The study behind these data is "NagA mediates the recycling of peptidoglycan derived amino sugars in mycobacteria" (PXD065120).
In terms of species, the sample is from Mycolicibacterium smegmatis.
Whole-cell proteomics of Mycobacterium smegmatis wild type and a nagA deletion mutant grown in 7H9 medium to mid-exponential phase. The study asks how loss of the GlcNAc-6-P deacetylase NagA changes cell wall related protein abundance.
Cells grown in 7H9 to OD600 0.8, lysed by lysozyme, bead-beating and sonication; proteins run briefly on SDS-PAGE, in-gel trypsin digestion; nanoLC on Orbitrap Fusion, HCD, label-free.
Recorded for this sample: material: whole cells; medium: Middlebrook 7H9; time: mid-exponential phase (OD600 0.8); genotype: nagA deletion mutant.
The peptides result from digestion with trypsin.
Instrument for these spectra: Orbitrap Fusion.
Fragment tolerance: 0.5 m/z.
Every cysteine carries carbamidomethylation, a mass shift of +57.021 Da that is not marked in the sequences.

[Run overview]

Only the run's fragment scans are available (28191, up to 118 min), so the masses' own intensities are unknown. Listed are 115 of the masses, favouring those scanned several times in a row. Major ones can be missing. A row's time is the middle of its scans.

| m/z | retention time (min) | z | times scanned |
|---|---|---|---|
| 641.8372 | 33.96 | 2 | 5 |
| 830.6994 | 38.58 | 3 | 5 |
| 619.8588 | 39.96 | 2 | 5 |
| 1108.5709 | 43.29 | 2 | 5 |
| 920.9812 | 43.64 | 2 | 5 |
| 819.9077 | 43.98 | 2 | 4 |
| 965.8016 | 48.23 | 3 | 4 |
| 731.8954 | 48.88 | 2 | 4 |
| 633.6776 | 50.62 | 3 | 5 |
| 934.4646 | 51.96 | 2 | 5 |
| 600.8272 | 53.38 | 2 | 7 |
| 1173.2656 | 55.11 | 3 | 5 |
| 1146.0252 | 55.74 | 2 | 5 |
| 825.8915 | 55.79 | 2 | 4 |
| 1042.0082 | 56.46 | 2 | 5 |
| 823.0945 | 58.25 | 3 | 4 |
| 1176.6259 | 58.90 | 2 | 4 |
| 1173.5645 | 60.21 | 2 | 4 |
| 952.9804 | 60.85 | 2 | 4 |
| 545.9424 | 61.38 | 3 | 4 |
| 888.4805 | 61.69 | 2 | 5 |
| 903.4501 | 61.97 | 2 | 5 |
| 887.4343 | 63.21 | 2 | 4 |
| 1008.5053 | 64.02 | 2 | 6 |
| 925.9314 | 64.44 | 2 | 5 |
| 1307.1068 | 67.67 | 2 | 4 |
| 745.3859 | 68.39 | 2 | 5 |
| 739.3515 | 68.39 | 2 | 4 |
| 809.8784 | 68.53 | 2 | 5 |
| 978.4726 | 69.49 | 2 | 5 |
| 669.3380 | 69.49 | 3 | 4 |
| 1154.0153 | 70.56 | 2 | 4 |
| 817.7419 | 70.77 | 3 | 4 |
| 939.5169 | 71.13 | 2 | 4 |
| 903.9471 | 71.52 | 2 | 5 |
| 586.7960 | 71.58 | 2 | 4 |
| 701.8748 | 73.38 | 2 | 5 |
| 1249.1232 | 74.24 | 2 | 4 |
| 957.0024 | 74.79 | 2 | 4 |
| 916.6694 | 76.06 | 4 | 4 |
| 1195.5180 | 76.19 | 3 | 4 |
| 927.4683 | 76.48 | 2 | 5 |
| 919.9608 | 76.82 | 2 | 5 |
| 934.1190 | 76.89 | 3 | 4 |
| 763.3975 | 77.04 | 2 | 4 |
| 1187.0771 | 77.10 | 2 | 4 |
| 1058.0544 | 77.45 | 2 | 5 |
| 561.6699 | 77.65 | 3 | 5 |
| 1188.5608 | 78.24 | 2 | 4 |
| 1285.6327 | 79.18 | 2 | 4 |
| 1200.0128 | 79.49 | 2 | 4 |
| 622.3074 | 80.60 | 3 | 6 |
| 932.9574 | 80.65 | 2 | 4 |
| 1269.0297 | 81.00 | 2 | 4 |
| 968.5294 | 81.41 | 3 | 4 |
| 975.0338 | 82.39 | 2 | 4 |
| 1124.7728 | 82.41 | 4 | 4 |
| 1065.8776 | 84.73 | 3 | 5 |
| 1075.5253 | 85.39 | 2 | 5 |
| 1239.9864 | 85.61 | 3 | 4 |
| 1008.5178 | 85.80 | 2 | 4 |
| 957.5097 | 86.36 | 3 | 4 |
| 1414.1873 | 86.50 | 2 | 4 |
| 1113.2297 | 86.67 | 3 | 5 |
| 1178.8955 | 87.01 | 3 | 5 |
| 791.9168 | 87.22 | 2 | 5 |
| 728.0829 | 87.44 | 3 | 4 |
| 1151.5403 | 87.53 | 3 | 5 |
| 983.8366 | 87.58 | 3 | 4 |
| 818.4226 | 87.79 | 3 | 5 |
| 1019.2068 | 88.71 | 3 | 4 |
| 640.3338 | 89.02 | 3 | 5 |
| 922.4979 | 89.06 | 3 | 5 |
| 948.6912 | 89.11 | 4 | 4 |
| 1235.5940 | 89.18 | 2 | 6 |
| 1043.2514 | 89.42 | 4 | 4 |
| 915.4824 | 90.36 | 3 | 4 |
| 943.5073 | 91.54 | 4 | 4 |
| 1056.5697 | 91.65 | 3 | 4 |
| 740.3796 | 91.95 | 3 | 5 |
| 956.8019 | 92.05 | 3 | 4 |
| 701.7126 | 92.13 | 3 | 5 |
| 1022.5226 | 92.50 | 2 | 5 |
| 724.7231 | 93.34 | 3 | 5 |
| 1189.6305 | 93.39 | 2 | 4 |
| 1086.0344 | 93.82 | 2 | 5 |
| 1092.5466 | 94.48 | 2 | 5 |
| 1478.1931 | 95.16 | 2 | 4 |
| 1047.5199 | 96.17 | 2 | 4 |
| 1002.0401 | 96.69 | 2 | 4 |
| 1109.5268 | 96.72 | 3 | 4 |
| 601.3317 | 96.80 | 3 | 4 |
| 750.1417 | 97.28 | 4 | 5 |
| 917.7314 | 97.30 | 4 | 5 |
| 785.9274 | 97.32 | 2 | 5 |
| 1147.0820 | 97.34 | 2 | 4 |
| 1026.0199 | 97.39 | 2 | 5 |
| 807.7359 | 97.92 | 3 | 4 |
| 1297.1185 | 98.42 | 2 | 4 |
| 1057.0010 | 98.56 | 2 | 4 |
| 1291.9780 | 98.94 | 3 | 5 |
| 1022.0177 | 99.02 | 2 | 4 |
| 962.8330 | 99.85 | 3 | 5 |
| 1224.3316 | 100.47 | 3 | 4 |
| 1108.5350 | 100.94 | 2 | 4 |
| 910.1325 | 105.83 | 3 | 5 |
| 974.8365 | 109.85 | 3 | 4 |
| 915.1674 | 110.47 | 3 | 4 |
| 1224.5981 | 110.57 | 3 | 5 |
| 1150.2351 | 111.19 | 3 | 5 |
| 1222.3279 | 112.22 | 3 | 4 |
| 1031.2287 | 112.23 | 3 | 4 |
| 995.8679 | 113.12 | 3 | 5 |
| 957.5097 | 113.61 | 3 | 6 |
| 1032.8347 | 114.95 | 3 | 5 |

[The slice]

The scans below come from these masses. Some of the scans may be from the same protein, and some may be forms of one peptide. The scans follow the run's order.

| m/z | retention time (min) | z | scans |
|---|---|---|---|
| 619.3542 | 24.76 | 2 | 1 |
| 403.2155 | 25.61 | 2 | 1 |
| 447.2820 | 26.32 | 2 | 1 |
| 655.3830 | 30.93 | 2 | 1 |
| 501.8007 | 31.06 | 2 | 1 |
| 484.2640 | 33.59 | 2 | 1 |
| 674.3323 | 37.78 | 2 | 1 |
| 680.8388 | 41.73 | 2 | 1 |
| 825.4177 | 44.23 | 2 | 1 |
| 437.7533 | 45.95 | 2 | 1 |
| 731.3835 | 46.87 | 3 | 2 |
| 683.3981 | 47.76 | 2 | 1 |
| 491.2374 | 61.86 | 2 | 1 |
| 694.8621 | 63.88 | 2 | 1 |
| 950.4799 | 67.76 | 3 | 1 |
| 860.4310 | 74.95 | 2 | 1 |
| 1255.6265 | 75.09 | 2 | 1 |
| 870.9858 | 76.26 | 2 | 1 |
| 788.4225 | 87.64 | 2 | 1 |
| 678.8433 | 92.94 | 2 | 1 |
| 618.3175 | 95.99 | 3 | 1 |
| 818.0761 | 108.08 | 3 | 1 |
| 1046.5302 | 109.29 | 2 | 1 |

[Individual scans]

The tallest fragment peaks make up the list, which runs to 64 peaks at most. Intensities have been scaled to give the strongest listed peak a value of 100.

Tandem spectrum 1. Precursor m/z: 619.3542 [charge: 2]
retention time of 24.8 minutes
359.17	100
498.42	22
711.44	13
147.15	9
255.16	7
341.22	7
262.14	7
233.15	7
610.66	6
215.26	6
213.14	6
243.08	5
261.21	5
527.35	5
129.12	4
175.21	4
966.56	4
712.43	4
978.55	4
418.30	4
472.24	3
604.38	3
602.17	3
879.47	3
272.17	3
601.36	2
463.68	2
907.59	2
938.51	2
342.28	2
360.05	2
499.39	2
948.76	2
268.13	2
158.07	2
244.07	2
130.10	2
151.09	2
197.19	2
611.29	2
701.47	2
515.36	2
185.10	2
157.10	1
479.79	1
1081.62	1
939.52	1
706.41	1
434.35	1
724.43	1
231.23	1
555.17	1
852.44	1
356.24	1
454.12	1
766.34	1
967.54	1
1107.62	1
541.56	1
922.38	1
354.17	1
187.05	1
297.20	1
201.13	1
Peaks accounted for: 175.21 y1, 272.17 y2, 359.17 y3, 711.44 y7, 498.42 y10++, 243.08 b2, 527.35 b5, 879.47 b9, 966.56 b10, 255.16 y2-NH3, 341.22 y3-H2O, 907.59 y9-NH3, 978.55 y10-NH3, 215.26 a2, 938.51 a10, 360.05 y3 iso1, 712.43 y7 iso1, 967.54 b10 iso1
Peptide: LEAGRPVGVSPR
Reliability: secure, 99%
Lower-ranked matches: none in contention

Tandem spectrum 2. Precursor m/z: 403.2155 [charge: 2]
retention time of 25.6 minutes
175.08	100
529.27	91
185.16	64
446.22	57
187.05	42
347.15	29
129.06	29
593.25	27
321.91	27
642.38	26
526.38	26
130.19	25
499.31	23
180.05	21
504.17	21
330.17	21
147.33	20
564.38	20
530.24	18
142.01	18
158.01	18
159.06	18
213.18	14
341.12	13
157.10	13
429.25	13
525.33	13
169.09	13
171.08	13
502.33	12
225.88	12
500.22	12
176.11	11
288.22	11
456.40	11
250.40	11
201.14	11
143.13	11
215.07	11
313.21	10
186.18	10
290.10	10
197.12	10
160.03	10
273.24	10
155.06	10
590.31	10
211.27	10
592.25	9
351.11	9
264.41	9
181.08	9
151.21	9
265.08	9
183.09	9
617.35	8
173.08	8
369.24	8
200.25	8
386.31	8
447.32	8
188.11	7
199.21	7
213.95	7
Peaks accounted for: 175.08 y1, 290.10 y2, 347.15 y3, 446.22 y4, 593.25 y5, 213.18 b2, 157.10 y1-H2O, 330.17 y3-NH3, 185.16 a2, 447.32 y4 iso1
Peptide: VLM(+15.99)VGDR
Reliability: secure, 99%
Lower-ranked matches: none in contention

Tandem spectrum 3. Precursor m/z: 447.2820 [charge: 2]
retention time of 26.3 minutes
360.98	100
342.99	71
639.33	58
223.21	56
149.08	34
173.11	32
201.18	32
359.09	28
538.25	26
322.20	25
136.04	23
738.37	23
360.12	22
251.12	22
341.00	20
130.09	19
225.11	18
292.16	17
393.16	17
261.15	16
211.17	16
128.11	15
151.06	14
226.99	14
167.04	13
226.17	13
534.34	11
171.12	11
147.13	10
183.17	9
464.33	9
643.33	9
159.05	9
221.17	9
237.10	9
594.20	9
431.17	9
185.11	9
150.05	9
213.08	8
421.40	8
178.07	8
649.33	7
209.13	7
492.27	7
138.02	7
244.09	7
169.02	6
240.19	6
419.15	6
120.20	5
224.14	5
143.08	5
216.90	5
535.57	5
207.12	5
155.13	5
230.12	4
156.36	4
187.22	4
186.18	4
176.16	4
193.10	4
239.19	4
Peaks accounted for: 147.13 y1, 261.15 y2, 431.17 y4, 643.33 y6, 251.12 b2, 534.34 b5, 130.09 y1-NH3, 244.09 y2-NH3, 223.21 a2, 322.20 a3 or y6++
Peptide: HIVLAVNK
Reliability: secure, 99%
Lower-ranked matches: none in contention

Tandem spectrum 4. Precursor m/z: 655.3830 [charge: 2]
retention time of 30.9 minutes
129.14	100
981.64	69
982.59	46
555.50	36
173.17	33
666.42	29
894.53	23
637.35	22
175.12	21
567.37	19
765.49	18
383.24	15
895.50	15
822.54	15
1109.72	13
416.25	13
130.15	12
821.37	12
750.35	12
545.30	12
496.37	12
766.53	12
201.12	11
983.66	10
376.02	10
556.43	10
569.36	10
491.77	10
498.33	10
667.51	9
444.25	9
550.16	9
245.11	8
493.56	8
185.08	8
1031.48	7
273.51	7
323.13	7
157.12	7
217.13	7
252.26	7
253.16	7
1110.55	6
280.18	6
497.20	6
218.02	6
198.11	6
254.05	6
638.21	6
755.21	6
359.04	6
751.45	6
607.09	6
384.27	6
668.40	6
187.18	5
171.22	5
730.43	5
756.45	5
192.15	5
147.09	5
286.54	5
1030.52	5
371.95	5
Peaks accounted for: 175.12 y1, 496.37 y4, 567.37 y5, 666.42 y6, 765.49 y7, 383.24 y7++, 894.53 y8, 981.64 y9, 491.77 y9++, 1109.72 y10, 555.50 y10++, 201.12 b2, 416.25 b4, 545.30 b5, 157.12 y1-H2O, 173.17 a2, 667.51 y6 iso1, 895.50 y8 iso1, 982.59 y9 iso1, 1110.55 y10 iso1
Peptide: SLKSEVVAHALR
Reliability: secure, 99%
Lower-ranked matches: none in contention

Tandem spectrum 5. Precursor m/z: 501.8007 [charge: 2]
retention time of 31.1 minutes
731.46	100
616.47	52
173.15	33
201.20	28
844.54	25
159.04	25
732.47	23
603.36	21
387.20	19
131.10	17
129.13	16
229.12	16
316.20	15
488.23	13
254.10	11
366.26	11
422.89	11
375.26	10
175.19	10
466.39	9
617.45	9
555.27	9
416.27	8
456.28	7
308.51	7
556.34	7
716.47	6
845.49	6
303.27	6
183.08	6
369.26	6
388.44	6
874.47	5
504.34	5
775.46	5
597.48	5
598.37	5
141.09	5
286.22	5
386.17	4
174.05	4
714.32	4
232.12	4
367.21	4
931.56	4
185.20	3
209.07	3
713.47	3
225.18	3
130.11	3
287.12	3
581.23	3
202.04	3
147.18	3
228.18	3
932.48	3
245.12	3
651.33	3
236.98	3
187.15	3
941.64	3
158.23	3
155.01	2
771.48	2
Peaks accounted for: 147.18 y1, 303.27 y2, 416.27 y3, 616.47 y5, 731.46 y6, 366.26 y6++, 844.54 y7, 422.89 y7++, 931.56 y8, 466.39 y8++, 159.04 b2, 387.20 b4, 129.13 y1-H2O, 286.22 y2-NH3, 713.47 y6-H2O, 141.09 b2-H2O, 254.10 b3-H2O, 369.26 b4-H2O, 131.10 a2, 617.45 y5 iso1, 732.47 y6 iso1, 845.49 y7 iso1, 932.48 y8 iso1
Peptide: ASIDISIRK
Reliability: secure, 99%
Lower-ranked matches: none in contention

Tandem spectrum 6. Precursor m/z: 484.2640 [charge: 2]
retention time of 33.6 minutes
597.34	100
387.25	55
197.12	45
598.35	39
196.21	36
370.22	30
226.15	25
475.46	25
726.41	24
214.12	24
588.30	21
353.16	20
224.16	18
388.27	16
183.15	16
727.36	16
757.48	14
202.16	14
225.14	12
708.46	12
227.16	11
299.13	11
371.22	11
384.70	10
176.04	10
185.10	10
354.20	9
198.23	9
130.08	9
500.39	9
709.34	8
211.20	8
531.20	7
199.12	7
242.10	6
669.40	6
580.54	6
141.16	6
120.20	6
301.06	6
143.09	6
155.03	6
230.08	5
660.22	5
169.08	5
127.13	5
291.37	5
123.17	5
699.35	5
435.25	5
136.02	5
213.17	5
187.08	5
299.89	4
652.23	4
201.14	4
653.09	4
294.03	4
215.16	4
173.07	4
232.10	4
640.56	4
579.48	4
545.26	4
Peaks accounted for: 387.25 y3, 500.39 y4, 597.34 y5, 299.13 y5++, 726.41 y6, 242.10 b2, 370.22 y3-NH3, 579.48 y5-H2O, 708.46 y6-H2O, 224.16 b2-H2O, 353.16 b3-H2O, 214.12 a2, 475.46 precursor-H2O++, 388.27 y3 iso1, 598.35 y5 iso1
Peptide: QLEPLPDR
Reliability: secure, 99%
Lower-ranked matches: none in contention

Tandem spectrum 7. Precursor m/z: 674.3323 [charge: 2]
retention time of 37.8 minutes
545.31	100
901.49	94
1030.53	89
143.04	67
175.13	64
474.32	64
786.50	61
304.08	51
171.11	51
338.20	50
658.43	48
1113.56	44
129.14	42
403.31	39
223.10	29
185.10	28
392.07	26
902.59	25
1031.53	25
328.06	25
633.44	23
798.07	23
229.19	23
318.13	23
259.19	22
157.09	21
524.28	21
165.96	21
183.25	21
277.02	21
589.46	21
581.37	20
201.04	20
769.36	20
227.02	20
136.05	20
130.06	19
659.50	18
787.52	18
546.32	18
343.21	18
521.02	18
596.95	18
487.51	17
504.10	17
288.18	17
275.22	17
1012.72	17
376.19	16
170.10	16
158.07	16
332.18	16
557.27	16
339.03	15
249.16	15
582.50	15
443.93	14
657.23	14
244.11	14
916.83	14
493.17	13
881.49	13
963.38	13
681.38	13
Peaks accounted for: 175.13 y1, 304.08 y2, 403.31 y3, 474.32 y4, 545.31 y5, 658.43 y6, 786.50 y7, 901.49 y8, 1030.53 y9, 589.46 y10++, 171.11 b2, 318.13 b3, 157.09 y1-H2O, 143.04 a2, 546.32 y5 iso1, 659.50 y6 iso1, 787.52 y7 iso1, 902.59 y8 iso1, 1031.53 y9 iso1
Peptide: AVM(+15.99)EDQLAAVER
Reliability: secure, 99%
Lower-ranked matches: none in contention

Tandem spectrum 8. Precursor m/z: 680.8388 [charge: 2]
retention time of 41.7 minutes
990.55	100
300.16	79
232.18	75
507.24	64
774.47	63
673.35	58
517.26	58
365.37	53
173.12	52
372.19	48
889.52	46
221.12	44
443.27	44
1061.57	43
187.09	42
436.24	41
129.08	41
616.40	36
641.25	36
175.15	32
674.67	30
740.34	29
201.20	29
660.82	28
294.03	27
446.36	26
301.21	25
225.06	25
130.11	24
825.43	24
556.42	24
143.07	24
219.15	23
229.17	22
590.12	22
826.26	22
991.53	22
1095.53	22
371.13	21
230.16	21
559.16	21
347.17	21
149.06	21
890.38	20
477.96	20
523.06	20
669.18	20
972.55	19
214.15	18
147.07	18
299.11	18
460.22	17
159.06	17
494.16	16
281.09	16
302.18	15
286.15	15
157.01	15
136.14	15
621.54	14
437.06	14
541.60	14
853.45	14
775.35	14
Peaks accounted for: 175.15 y1, 232.18 y2, 347.17 y3, 446.36 y4, 517.26 y5, 616.40 y6, 673.35 y7, 774.47 y8, 889.52 y9, 990.55 y10, 1061.57 y11, 187.09 b2, 300.16 b3, 371.13 b4, 214.15 y2-H2O, 972.55 y10-H2O, 159.06 a2, 775.35 y8 iso1, 890.38 y9 iso1, 991.53 y10 iso1
Peptide: ADLATDTGVAVDGR
Reliability: secure, 99%
Lower-ranked matches: none in contention

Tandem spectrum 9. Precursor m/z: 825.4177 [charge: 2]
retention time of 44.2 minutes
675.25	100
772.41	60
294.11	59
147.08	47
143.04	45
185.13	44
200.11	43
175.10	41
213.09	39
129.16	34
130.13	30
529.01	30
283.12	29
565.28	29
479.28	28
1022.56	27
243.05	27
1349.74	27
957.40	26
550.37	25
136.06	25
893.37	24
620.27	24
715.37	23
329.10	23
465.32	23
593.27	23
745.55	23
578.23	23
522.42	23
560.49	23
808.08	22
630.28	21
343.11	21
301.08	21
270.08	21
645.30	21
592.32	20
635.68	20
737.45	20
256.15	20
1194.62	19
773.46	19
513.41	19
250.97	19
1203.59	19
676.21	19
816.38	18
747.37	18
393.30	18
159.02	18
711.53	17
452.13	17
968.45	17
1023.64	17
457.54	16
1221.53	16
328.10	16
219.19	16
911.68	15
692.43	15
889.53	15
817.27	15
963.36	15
Peaks accounted for: 147.08 y1, 294.11 y2, 393.30 y3, 522.42 y4, 772.41 y6, 1022.56 y8, 1349.74 y11, 675.25 y11++, 143.04 b2, 200.11 b3, 301.08 b4, 129.16 y1-H2O, 283.12 b4-H2O, 747.37 b8-H2O, 816.38 precursor-H2O++, 773.46 y6 iso1, 1023.64 y8 iso1
Peptide: AAGTPDDHIHIEVFK
Reliability: secure, 99%
Lower-ranked matches: none in contention

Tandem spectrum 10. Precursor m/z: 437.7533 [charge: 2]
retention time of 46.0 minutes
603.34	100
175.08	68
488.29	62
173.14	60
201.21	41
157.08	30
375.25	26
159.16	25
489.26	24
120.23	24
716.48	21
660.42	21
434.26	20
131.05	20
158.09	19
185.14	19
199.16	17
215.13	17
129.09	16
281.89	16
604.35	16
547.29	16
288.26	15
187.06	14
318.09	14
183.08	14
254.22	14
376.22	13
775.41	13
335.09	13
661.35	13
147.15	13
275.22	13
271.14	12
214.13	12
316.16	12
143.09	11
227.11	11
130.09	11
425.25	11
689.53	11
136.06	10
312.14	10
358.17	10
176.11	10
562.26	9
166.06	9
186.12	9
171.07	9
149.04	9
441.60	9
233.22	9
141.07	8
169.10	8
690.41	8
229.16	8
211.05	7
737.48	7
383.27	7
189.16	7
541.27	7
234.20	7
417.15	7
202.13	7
Compared with scan 5, the neutral mass is about 128.09 Da lighter. Recurring here: scan 5's b2. Moved by the same mass: that scan's y2 to 175.08 (y1 here), y3 to 288.26 (y2 here), y5 to 488.29 (y4 here), y6 to 603.34 (y5 here), y7 to 716.48 (y6 here).
Peaks accounted for: 175.08 y1, 288.26 y2, 375.25 y3, 488.29 y4, 603.34 y5, 716.48 y6, 159.16 b2, 157.08 y1-H2O, 358.17 y3-NH3, 141.07 b2-H2O, 254.22 b3-H2O, 131.05 a2, 489.26 y4 iso1, 604.35 y5 iso1
Peptide: ASIDISIR
Reliability: secure, 99%
Lower-ranked matches: none in contention

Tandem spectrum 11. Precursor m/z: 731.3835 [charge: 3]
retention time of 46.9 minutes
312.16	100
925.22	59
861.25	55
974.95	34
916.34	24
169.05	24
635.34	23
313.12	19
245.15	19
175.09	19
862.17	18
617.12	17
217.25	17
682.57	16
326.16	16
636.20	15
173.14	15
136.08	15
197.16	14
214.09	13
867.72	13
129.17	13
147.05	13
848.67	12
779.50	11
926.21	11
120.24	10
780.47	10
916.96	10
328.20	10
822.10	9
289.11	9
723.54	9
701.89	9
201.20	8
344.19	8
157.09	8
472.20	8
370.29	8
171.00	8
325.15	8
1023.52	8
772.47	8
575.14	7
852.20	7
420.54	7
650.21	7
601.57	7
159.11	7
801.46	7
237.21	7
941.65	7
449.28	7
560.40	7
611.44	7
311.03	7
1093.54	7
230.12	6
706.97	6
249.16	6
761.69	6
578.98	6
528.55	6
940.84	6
Peaks accounted for: 175.09 y1, 312.16 y2, 214.09 y3++, 449.28 y11+++, 861.25 y14++, 925.22 y15++, 974.95 y16++, 1023.52 y17++, 682.57 y17+++, 245.15 b2, 344.19 b3, 472.20 b4, 326.16 b3-H2O, 157.09 y1-H2O or y2++, 635.34 y5 or b5, 779.50 y13++ or b13++, 136.08 imm(Y)
Peptide: FPVQYVIRPQTLDHADHR
Reliability: secure, 99%
Lower-ranked matches: none in contention

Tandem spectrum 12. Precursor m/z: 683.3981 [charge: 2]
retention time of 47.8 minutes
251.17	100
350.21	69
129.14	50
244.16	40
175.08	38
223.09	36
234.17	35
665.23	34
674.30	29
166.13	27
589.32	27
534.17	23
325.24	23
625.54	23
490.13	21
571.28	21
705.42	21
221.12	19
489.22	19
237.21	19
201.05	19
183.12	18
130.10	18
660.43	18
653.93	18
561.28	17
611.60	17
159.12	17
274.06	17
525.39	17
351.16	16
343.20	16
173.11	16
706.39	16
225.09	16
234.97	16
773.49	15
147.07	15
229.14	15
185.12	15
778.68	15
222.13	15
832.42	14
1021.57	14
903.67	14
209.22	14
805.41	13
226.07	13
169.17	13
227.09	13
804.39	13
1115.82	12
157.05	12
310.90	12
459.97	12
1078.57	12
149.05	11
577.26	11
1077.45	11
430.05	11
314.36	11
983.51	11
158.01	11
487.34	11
Peaks accounted for: 147.07 y1, 244.16 y2, 343.20 y3, 832.42 y8, 251.17 b2, 350.21 b3, 129.14 y1-H2O, 325.24 y3-H2O, 223.09 a2, 674.30 precursor-H2O++, 351.16 b3 iso1
Peptide: IHVLAPSGTFVPK
Reliability: secure, 99%
Lower-ranked matches: none in contention

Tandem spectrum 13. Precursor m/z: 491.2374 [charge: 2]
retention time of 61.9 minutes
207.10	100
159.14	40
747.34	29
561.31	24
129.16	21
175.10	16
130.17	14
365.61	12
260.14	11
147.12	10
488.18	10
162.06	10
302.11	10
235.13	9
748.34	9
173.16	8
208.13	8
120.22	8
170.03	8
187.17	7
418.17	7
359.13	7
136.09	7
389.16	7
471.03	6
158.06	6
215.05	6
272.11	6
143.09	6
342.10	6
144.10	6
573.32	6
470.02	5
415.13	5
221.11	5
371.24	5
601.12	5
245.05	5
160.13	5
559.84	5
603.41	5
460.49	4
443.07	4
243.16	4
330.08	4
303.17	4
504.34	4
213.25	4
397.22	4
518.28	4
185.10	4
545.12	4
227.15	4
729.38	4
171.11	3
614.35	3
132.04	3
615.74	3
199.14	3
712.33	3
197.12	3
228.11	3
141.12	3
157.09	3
Peaks accounted for: 147.12 y1, 260.14 y2, 389.16 y3, 504.34 y4, 561.31 y5, 747.34 y6, 235.13 b2, 129.16 y1-H2O, 243.16 y2-NH3, 371.24 y3-H2O, 729.38 y6-H2O, 207.10 a2, 159.14 imm(W), 748.34 y6 iso1
Peptide: SFWGDELK
Reliability: secure, 99%
Lower-ranked matches: none in contention

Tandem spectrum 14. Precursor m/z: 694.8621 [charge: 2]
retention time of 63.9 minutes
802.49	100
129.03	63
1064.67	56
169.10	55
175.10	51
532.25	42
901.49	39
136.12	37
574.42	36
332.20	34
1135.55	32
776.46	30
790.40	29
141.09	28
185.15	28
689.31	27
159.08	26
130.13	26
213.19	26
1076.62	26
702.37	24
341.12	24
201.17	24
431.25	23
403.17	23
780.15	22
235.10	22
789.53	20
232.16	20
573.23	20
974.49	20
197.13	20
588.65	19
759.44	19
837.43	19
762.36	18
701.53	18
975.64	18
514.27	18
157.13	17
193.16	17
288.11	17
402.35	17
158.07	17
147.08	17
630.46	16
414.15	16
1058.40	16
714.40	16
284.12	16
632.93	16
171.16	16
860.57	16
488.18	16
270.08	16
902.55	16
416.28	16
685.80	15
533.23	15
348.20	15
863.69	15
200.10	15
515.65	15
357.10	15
Peaks accounted for: 175.10 y1, 288.11 y2, 402.35 y3, 574.42 y5, 689.31 y6, 802.49 y7, 901.49 y8, 1064.67 y9, 1135.55 y10, 157.13 b2, 488.18 b5, 129.03 a2, 685.80 precursor-H2O++, 136.12 imm(Y), 902.55 y8 iso1
Peptide: GVPAYVLDGDNLR
Reliability: secure, 99%
Lower-ranked matches: none in contention

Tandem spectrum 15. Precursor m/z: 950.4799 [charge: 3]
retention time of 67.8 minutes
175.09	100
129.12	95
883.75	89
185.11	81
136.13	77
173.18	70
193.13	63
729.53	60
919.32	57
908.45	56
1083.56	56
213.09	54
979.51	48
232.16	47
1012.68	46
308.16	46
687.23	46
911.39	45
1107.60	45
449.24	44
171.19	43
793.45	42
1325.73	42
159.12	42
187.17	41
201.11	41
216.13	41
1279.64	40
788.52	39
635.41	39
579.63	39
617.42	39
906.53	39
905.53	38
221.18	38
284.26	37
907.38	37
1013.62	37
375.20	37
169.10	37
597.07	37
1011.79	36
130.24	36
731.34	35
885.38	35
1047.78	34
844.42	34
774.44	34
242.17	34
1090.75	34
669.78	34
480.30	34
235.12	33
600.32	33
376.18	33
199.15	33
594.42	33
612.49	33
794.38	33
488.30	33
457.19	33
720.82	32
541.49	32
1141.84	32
Peaks accounted for: 175.09 y1, 480.30 y4, 793.45 y7, 908.45 y8, 979.51 y9, 1107.60 y10, 1279.64 y12, 213.09 b2, 885.38 b8, 729.53 b14++, 185.11 a2, 242.17 a3, 136.13 imm(Y)
Peptide: IVGPPM(+15.99)HHTLTSLGLGDQADEAIAAYR
Reliability: probable, 90%
Lower-ranked matches: none in contention

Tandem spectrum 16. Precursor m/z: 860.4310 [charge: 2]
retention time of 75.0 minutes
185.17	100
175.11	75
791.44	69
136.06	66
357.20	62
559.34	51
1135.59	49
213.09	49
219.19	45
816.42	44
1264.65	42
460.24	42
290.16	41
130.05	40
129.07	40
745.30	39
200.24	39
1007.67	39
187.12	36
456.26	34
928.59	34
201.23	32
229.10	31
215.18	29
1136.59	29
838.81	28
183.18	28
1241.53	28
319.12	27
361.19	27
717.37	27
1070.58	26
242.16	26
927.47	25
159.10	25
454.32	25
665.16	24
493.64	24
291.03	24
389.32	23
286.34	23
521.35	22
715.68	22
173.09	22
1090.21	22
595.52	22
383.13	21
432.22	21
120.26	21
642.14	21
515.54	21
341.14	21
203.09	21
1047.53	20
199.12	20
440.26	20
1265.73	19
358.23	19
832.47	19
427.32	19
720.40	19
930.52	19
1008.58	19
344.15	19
Peaks accounted for: 175.11 y1, 361.19 y3, 791.44 y7, 1007.67 y9, 1135.59 y11, 1264.65 y12, 229.10 b2, 357.20 b3, 456.26 b4, 344.15 y3-NH3, 358.23 b3 iso1, 1008.58 y9 iso1, 1136.59 y11 iso1, 1265.73 y12 iso1
Peptide: DLQVEGASEPVSFSVR
Reliability: secure, 99%
Lower-ranked matches: none in contention

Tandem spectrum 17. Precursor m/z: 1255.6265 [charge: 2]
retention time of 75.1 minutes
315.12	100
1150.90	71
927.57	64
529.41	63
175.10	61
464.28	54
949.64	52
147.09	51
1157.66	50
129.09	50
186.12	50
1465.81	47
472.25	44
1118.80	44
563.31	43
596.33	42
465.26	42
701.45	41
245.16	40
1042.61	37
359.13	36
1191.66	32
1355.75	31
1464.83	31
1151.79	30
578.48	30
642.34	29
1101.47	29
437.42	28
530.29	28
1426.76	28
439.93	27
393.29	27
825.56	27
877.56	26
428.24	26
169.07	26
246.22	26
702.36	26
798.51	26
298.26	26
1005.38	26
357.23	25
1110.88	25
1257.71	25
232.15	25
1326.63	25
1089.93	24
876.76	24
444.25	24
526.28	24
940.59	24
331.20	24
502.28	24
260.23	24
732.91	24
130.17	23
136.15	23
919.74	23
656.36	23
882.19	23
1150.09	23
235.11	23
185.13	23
Peaks accounted for: 175.10 y1, 246.22 y2, 393.29 y3, 464.28 y4, 563.31 y5, 927.57 y9, 1042.61 y10, 1157.66 y11, 1355.75 y13, 1426.76 y14, 949.64 y18++, 186.12 b2, 315.12 b3, 428.24 b4, 940.59 y18-H2O++, 169.07 b2-NH3, 298.26 b3-NH3, 596.33 b6-NH3
Peptide: ANEIGQPM(+15.99)NIAVVDDGGHLVAFAR
Reliability: secure, 99%
Lower-ranked matches: none in contention

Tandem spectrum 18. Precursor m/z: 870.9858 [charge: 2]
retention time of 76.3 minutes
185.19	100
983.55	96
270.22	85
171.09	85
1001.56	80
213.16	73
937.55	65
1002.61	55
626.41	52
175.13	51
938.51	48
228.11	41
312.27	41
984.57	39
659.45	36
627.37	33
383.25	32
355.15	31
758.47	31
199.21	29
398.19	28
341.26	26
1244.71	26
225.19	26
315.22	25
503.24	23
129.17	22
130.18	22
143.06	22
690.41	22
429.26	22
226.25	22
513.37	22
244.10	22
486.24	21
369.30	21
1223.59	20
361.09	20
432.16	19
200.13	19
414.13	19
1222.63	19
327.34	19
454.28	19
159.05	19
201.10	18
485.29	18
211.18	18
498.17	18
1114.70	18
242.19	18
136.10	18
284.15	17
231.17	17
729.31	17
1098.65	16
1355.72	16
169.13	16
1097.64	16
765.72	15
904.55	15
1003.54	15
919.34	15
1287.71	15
Peaks accounted for: 503.24 y4, 659.45 y6, 983.55 y9, 1097.64 y10, 1244.71 y11, 171.09 b2, 270.22 b3, 369.30 b4, 129.17 y1-H2O, 485.29 y4-H2O, 486.24 y4-NH3, 1355.72 y12-NH3, 626.41 b6-H2O, 143.06 a2, 341.26 a4, 242.19 a3 or y2-H2O, 758.47 y7 or b7, 984.57 y9 iso1
Peptide: VAVVQFNPQVGVENLK
Reliability: secure, 99%
Lower-ranked matches: none in contention

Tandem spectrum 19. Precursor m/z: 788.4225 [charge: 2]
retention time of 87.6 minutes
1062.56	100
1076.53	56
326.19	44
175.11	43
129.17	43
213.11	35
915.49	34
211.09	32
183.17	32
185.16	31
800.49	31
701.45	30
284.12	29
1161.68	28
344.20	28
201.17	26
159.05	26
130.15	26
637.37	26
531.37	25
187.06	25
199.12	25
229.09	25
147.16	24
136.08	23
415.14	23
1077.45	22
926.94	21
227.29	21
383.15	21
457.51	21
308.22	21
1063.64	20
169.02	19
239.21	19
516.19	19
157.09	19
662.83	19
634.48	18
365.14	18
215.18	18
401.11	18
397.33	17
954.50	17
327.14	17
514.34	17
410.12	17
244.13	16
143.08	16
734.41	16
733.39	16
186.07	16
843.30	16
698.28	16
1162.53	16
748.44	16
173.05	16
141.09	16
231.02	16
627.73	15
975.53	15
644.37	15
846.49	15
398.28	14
Peaks accounted for: 175.11 y1, 531.37 y5, 644.37 y6, 701.45 y7, 800.49 y8, 915.49 y9, 1062.56 y10, 1161.68 y11, 231.02 b2, 344.20 b3, 415.14 b4, 514.34 b5, 157.09 y1-H2O, 213.11 b2-H2O, 326.19 b3-H2O, 748.44 a7, 1063.64 y10 iso1, 1162.53 y11 iso1
Peptide: ETLAVFDVGISPTAR
Reliability: secure, 99%
Lower-ranked matches: none in contention

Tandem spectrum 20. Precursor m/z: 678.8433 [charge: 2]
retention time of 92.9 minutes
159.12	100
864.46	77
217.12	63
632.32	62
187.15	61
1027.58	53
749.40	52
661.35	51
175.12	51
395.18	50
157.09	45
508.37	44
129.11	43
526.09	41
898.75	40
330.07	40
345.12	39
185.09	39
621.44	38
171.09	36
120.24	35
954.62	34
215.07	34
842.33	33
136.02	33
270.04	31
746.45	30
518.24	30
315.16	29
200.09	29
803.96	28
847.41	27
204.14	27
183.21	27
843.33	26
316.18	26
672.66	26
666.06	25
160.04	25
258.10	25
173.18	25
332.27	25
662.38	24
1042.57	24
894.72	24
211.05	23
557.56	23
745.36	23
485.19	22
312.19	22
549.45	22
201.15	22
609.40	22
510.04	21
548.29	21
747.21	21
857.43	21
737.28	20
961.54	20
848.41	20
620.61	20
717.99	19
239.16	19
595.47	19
Peaks accounted for: 175.12 y1, 395.18 y3, 508.37 y4, 621.44 y5, 749.40 y6, 864.46 y7, 1027.58 y8, 217.12 b2, 330.07 b3, 157.09 y1-H2O, 847.41 y7-NH3, 312.19 b3-H2O, 136.02 imm(Y)
Peptide: TDLYDQLLGYR
Reliability: secure, 99%
Lower-ranked matches: none in contention

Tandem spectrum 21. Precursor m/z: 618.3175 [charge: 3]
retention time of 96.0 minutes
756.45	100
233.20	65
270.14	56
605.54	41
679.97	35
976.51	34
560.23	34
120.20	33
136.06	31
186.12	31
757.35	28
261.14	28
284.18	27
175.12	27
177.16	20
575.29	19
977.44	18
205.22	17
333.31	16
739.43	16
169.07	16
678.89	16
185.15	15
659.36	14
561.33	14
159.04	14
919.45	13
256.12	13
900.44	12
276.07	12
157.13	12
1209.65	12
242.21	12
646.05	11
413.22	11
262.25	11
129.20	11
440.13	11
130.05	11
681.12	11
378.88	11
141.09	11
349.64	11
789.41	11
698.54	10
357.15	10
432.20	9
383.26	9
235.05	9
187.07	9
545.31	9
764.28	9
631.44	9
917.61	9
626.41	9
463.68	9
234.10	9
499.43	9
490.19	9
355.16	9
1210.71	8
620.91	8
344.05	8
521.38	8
Peaks accounted for: 175.12 y1, 276.07 y2, 413.22 y3, 560.23 y4, 659.36 y5, 756.45 y6, 378.88 y6++, 919.45 y7, 976.51 y8, 545.31 y9++, 631.44 y11++, 679.97 y12++, 261.14 b2, 764.28 b7, 789.41 b14++, 157.13 y1-H2O, 739.43 y6-NH3, 233.20 a2, 120.20 imm(F), 136.06 imm(Y), 561.33 y4 iso1, 757.35 y6 iso1, 977.44 y8 iso1
Peptide: LFFSPGDLGYPVFHTR
Reliability: secure, 99%
Lower-ranked matches: none in contention

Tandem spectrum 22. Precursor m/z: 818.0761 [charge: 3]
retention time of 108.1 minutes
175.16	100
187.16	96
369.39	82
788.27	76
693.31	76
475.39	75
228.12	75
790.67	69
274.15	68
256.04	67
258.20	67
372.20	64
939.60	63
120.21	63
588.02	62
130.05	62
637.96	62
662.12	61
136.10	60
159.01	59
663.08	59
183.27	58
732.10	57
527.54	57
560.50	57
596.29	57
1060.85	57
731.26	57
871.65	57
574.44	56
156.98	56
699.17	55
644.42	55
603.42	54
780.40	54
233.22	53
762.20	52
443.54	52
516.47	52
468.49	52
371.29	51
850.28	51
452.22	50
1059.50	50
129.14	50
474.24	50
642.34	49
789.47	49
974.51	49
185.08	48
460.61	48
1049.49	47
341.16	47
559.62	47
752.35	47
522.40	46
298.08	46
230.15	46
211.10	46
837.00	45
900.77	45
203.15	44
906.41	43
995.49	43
Peaks accounted for: no ion series assigned
Peptide: no reliable match

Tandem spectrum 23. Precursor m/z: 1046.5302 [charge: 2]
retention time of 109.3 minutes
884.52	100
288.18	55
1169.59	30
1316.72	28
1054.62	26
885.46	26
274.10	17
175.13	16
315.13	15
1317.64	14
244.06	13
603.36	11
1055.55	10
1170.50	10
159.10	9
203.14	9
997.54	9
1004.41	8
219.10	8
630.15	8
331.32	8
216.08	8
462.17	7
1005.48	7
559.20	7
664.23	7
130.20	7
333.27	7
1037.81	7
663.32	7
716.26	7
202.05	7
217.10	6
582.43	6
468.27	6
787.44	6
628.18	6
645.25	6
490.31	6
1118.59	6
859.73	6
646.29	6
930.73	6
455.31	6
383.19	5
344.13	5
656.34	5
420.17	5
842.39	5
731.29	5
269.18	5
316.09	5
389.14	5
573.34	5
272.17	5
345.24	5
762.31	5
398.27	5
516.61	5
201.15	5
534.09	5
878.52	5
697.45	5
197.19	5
Peaks accounted for: 175.13 y1, 288.18 y2, 490.31 y4, 603.36 y5, 787.44 y7, 884.52 y8, 997.54 y9, 1054.62 y10, 1169.59 y11, 1316.72 y12, 244.06 b2, 315.13 b3, 462.17 b4, 663.32 b6, 559.20 b5-NH3, 645.25 b6-H2O, 216.08 a2, 159.10 imm(W), 885.46 y8 iso1, 1055.55 y10 iso1, 1170.50 y11 iso1, 1317.64 y12 iso1
Peptide: GWAM(+15.99)NSLFDGIPALLSDLR
Reliability: secure, 99%
Lower-ranked matches: none in contention

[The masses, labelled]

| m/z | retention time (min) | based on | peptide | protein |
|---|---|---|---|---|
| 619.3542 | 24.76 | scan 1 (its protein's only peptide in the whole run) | LEAGRPVGVSPR | Polyketide cyclase / dehydrase and lipid transport (I7GD54) (rests on one peptide) |
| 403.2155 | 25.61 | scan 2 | VLM(+15.99)VGDR | Tyrosine-protein kinase PtkA (A0R097) |
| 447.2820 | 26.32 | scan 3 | HIVLAVNK | cysNC |
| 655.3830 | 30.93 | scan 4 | SLKSEVVAHALR | Tyrosine-protein kinase PtkA (A0R097) |
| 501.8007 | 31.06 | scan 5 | ASIDISIRK | Protein glcG (I7F8U3) |
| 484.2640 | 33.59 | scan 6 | QLEPLPDR | Tyrosine-protein kinase PtkA (A0R097) |
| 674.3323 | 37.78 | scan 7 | AVM(+15.99)EDQLAAVER | cysNC |
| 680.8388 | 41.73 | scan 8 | ADLATDTGVAVDGR | Glyoxalase/bleomycin resistance protein/dioxygenase (A0QR82) |
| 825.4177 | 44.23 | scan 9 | AAGTPDDHIHIEVFK | kshB |
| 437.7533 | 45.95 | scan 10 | ASIDISIR | Protein glcG (I7F8U3) |
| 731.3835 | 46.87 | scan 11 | FPVQYVIRPQTLDHADHR | cysNC |
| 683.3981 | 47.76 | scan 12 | IHVLAPSGTFVPK | kshB |
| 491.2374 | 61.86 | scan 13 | SFWGDELK | Coa-transferase (Alpha subunit) (I7GFY8) |
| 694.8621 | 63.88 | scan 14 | GVPAYVLDGDNLR | cysNC |
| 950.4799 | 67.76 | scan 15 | IVGPPM(+15.99)HHTLTSLGLGDQADEAIAAYR | Tyrosine-protein kinase PtkA (A0R097) |
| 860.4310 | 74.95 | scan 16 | DLQVEGASEPVSFSVR | Ribose transport ATP-binding protein RbsA (A0QYB7) |
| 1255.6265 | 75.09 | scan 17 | ANEIGQPM(+15.99)NIAVVDDGGHLVAFAR | Protein glcG (I7F8U3) |
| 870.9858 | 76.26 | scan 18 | VAVVQFNPQVGVENLK | Carbon-nitrogen hydrolase family protein (A0QWL8) |
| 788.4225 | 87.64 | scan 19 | ETLAVFDVGISPTAR | Ribose transport ATP-binding protein RbsA (A0QYB7) |
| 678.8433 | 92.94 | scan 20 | TDLYDQLLGYR | Carbon-nitrogen hydrolase family protein (A0QWL8) |
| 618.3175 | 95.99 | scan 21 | LFFSPGDLGYPVFHTR | Carbon-nitrogen hydrolase family protein (A0QWL8) |
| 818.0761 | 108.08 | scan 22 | unassigned | - |
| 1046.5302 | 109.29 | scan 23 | GWAM(+15.99)NSLFDGIPALLSDLR | Tyrosine-protein kinase PtkA (A0R097) |

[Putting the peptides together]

- Scans 2, 4, 6, 15 and 23: 5 peptides of Tyrosine-protein kinase PtkA (MSMEG_4308, A0R097). These scans cover residues 60-86, 93-111 and 154-180 of its 230 residues.
- Scans 3, 7, 11 and 14: 4 peptides of Multifunctional fusion protein (cysNC, A0R241). These scans cover residues 33-44, 140-147, 225-242 and 474-486 of its 617 residues.
- Scans 5, 10 and 17: 3 peptides of Protein glcG (MSMEI_1507, I7F8U3). These scans cover residues 20-43 and 50-58 of its 132 residues.
- Scans 9 and 12: 2 peptides of 3-ketosteroid-9-alpha-monooxygenase, ferredoxin reductase component (kshB, A0R525). These scans cover residues 105-117 and 227-241 of its 353 residues.
- Scans 16 and 19: 2 peptides of Ribose transport ATP-binding protein RbsA (MSMEG_3602, A0QYB7). These scans cover residues 125-139 and 263-278 of its 512 residues.
- Scans 18, 20 and 21: 3 peptides of Carbon-nitrogen hydrolase family protein (MSMEG_2988, A0QWL8). These scans cover residues 14-29, 134-149 and 282-292 of its 299 residues.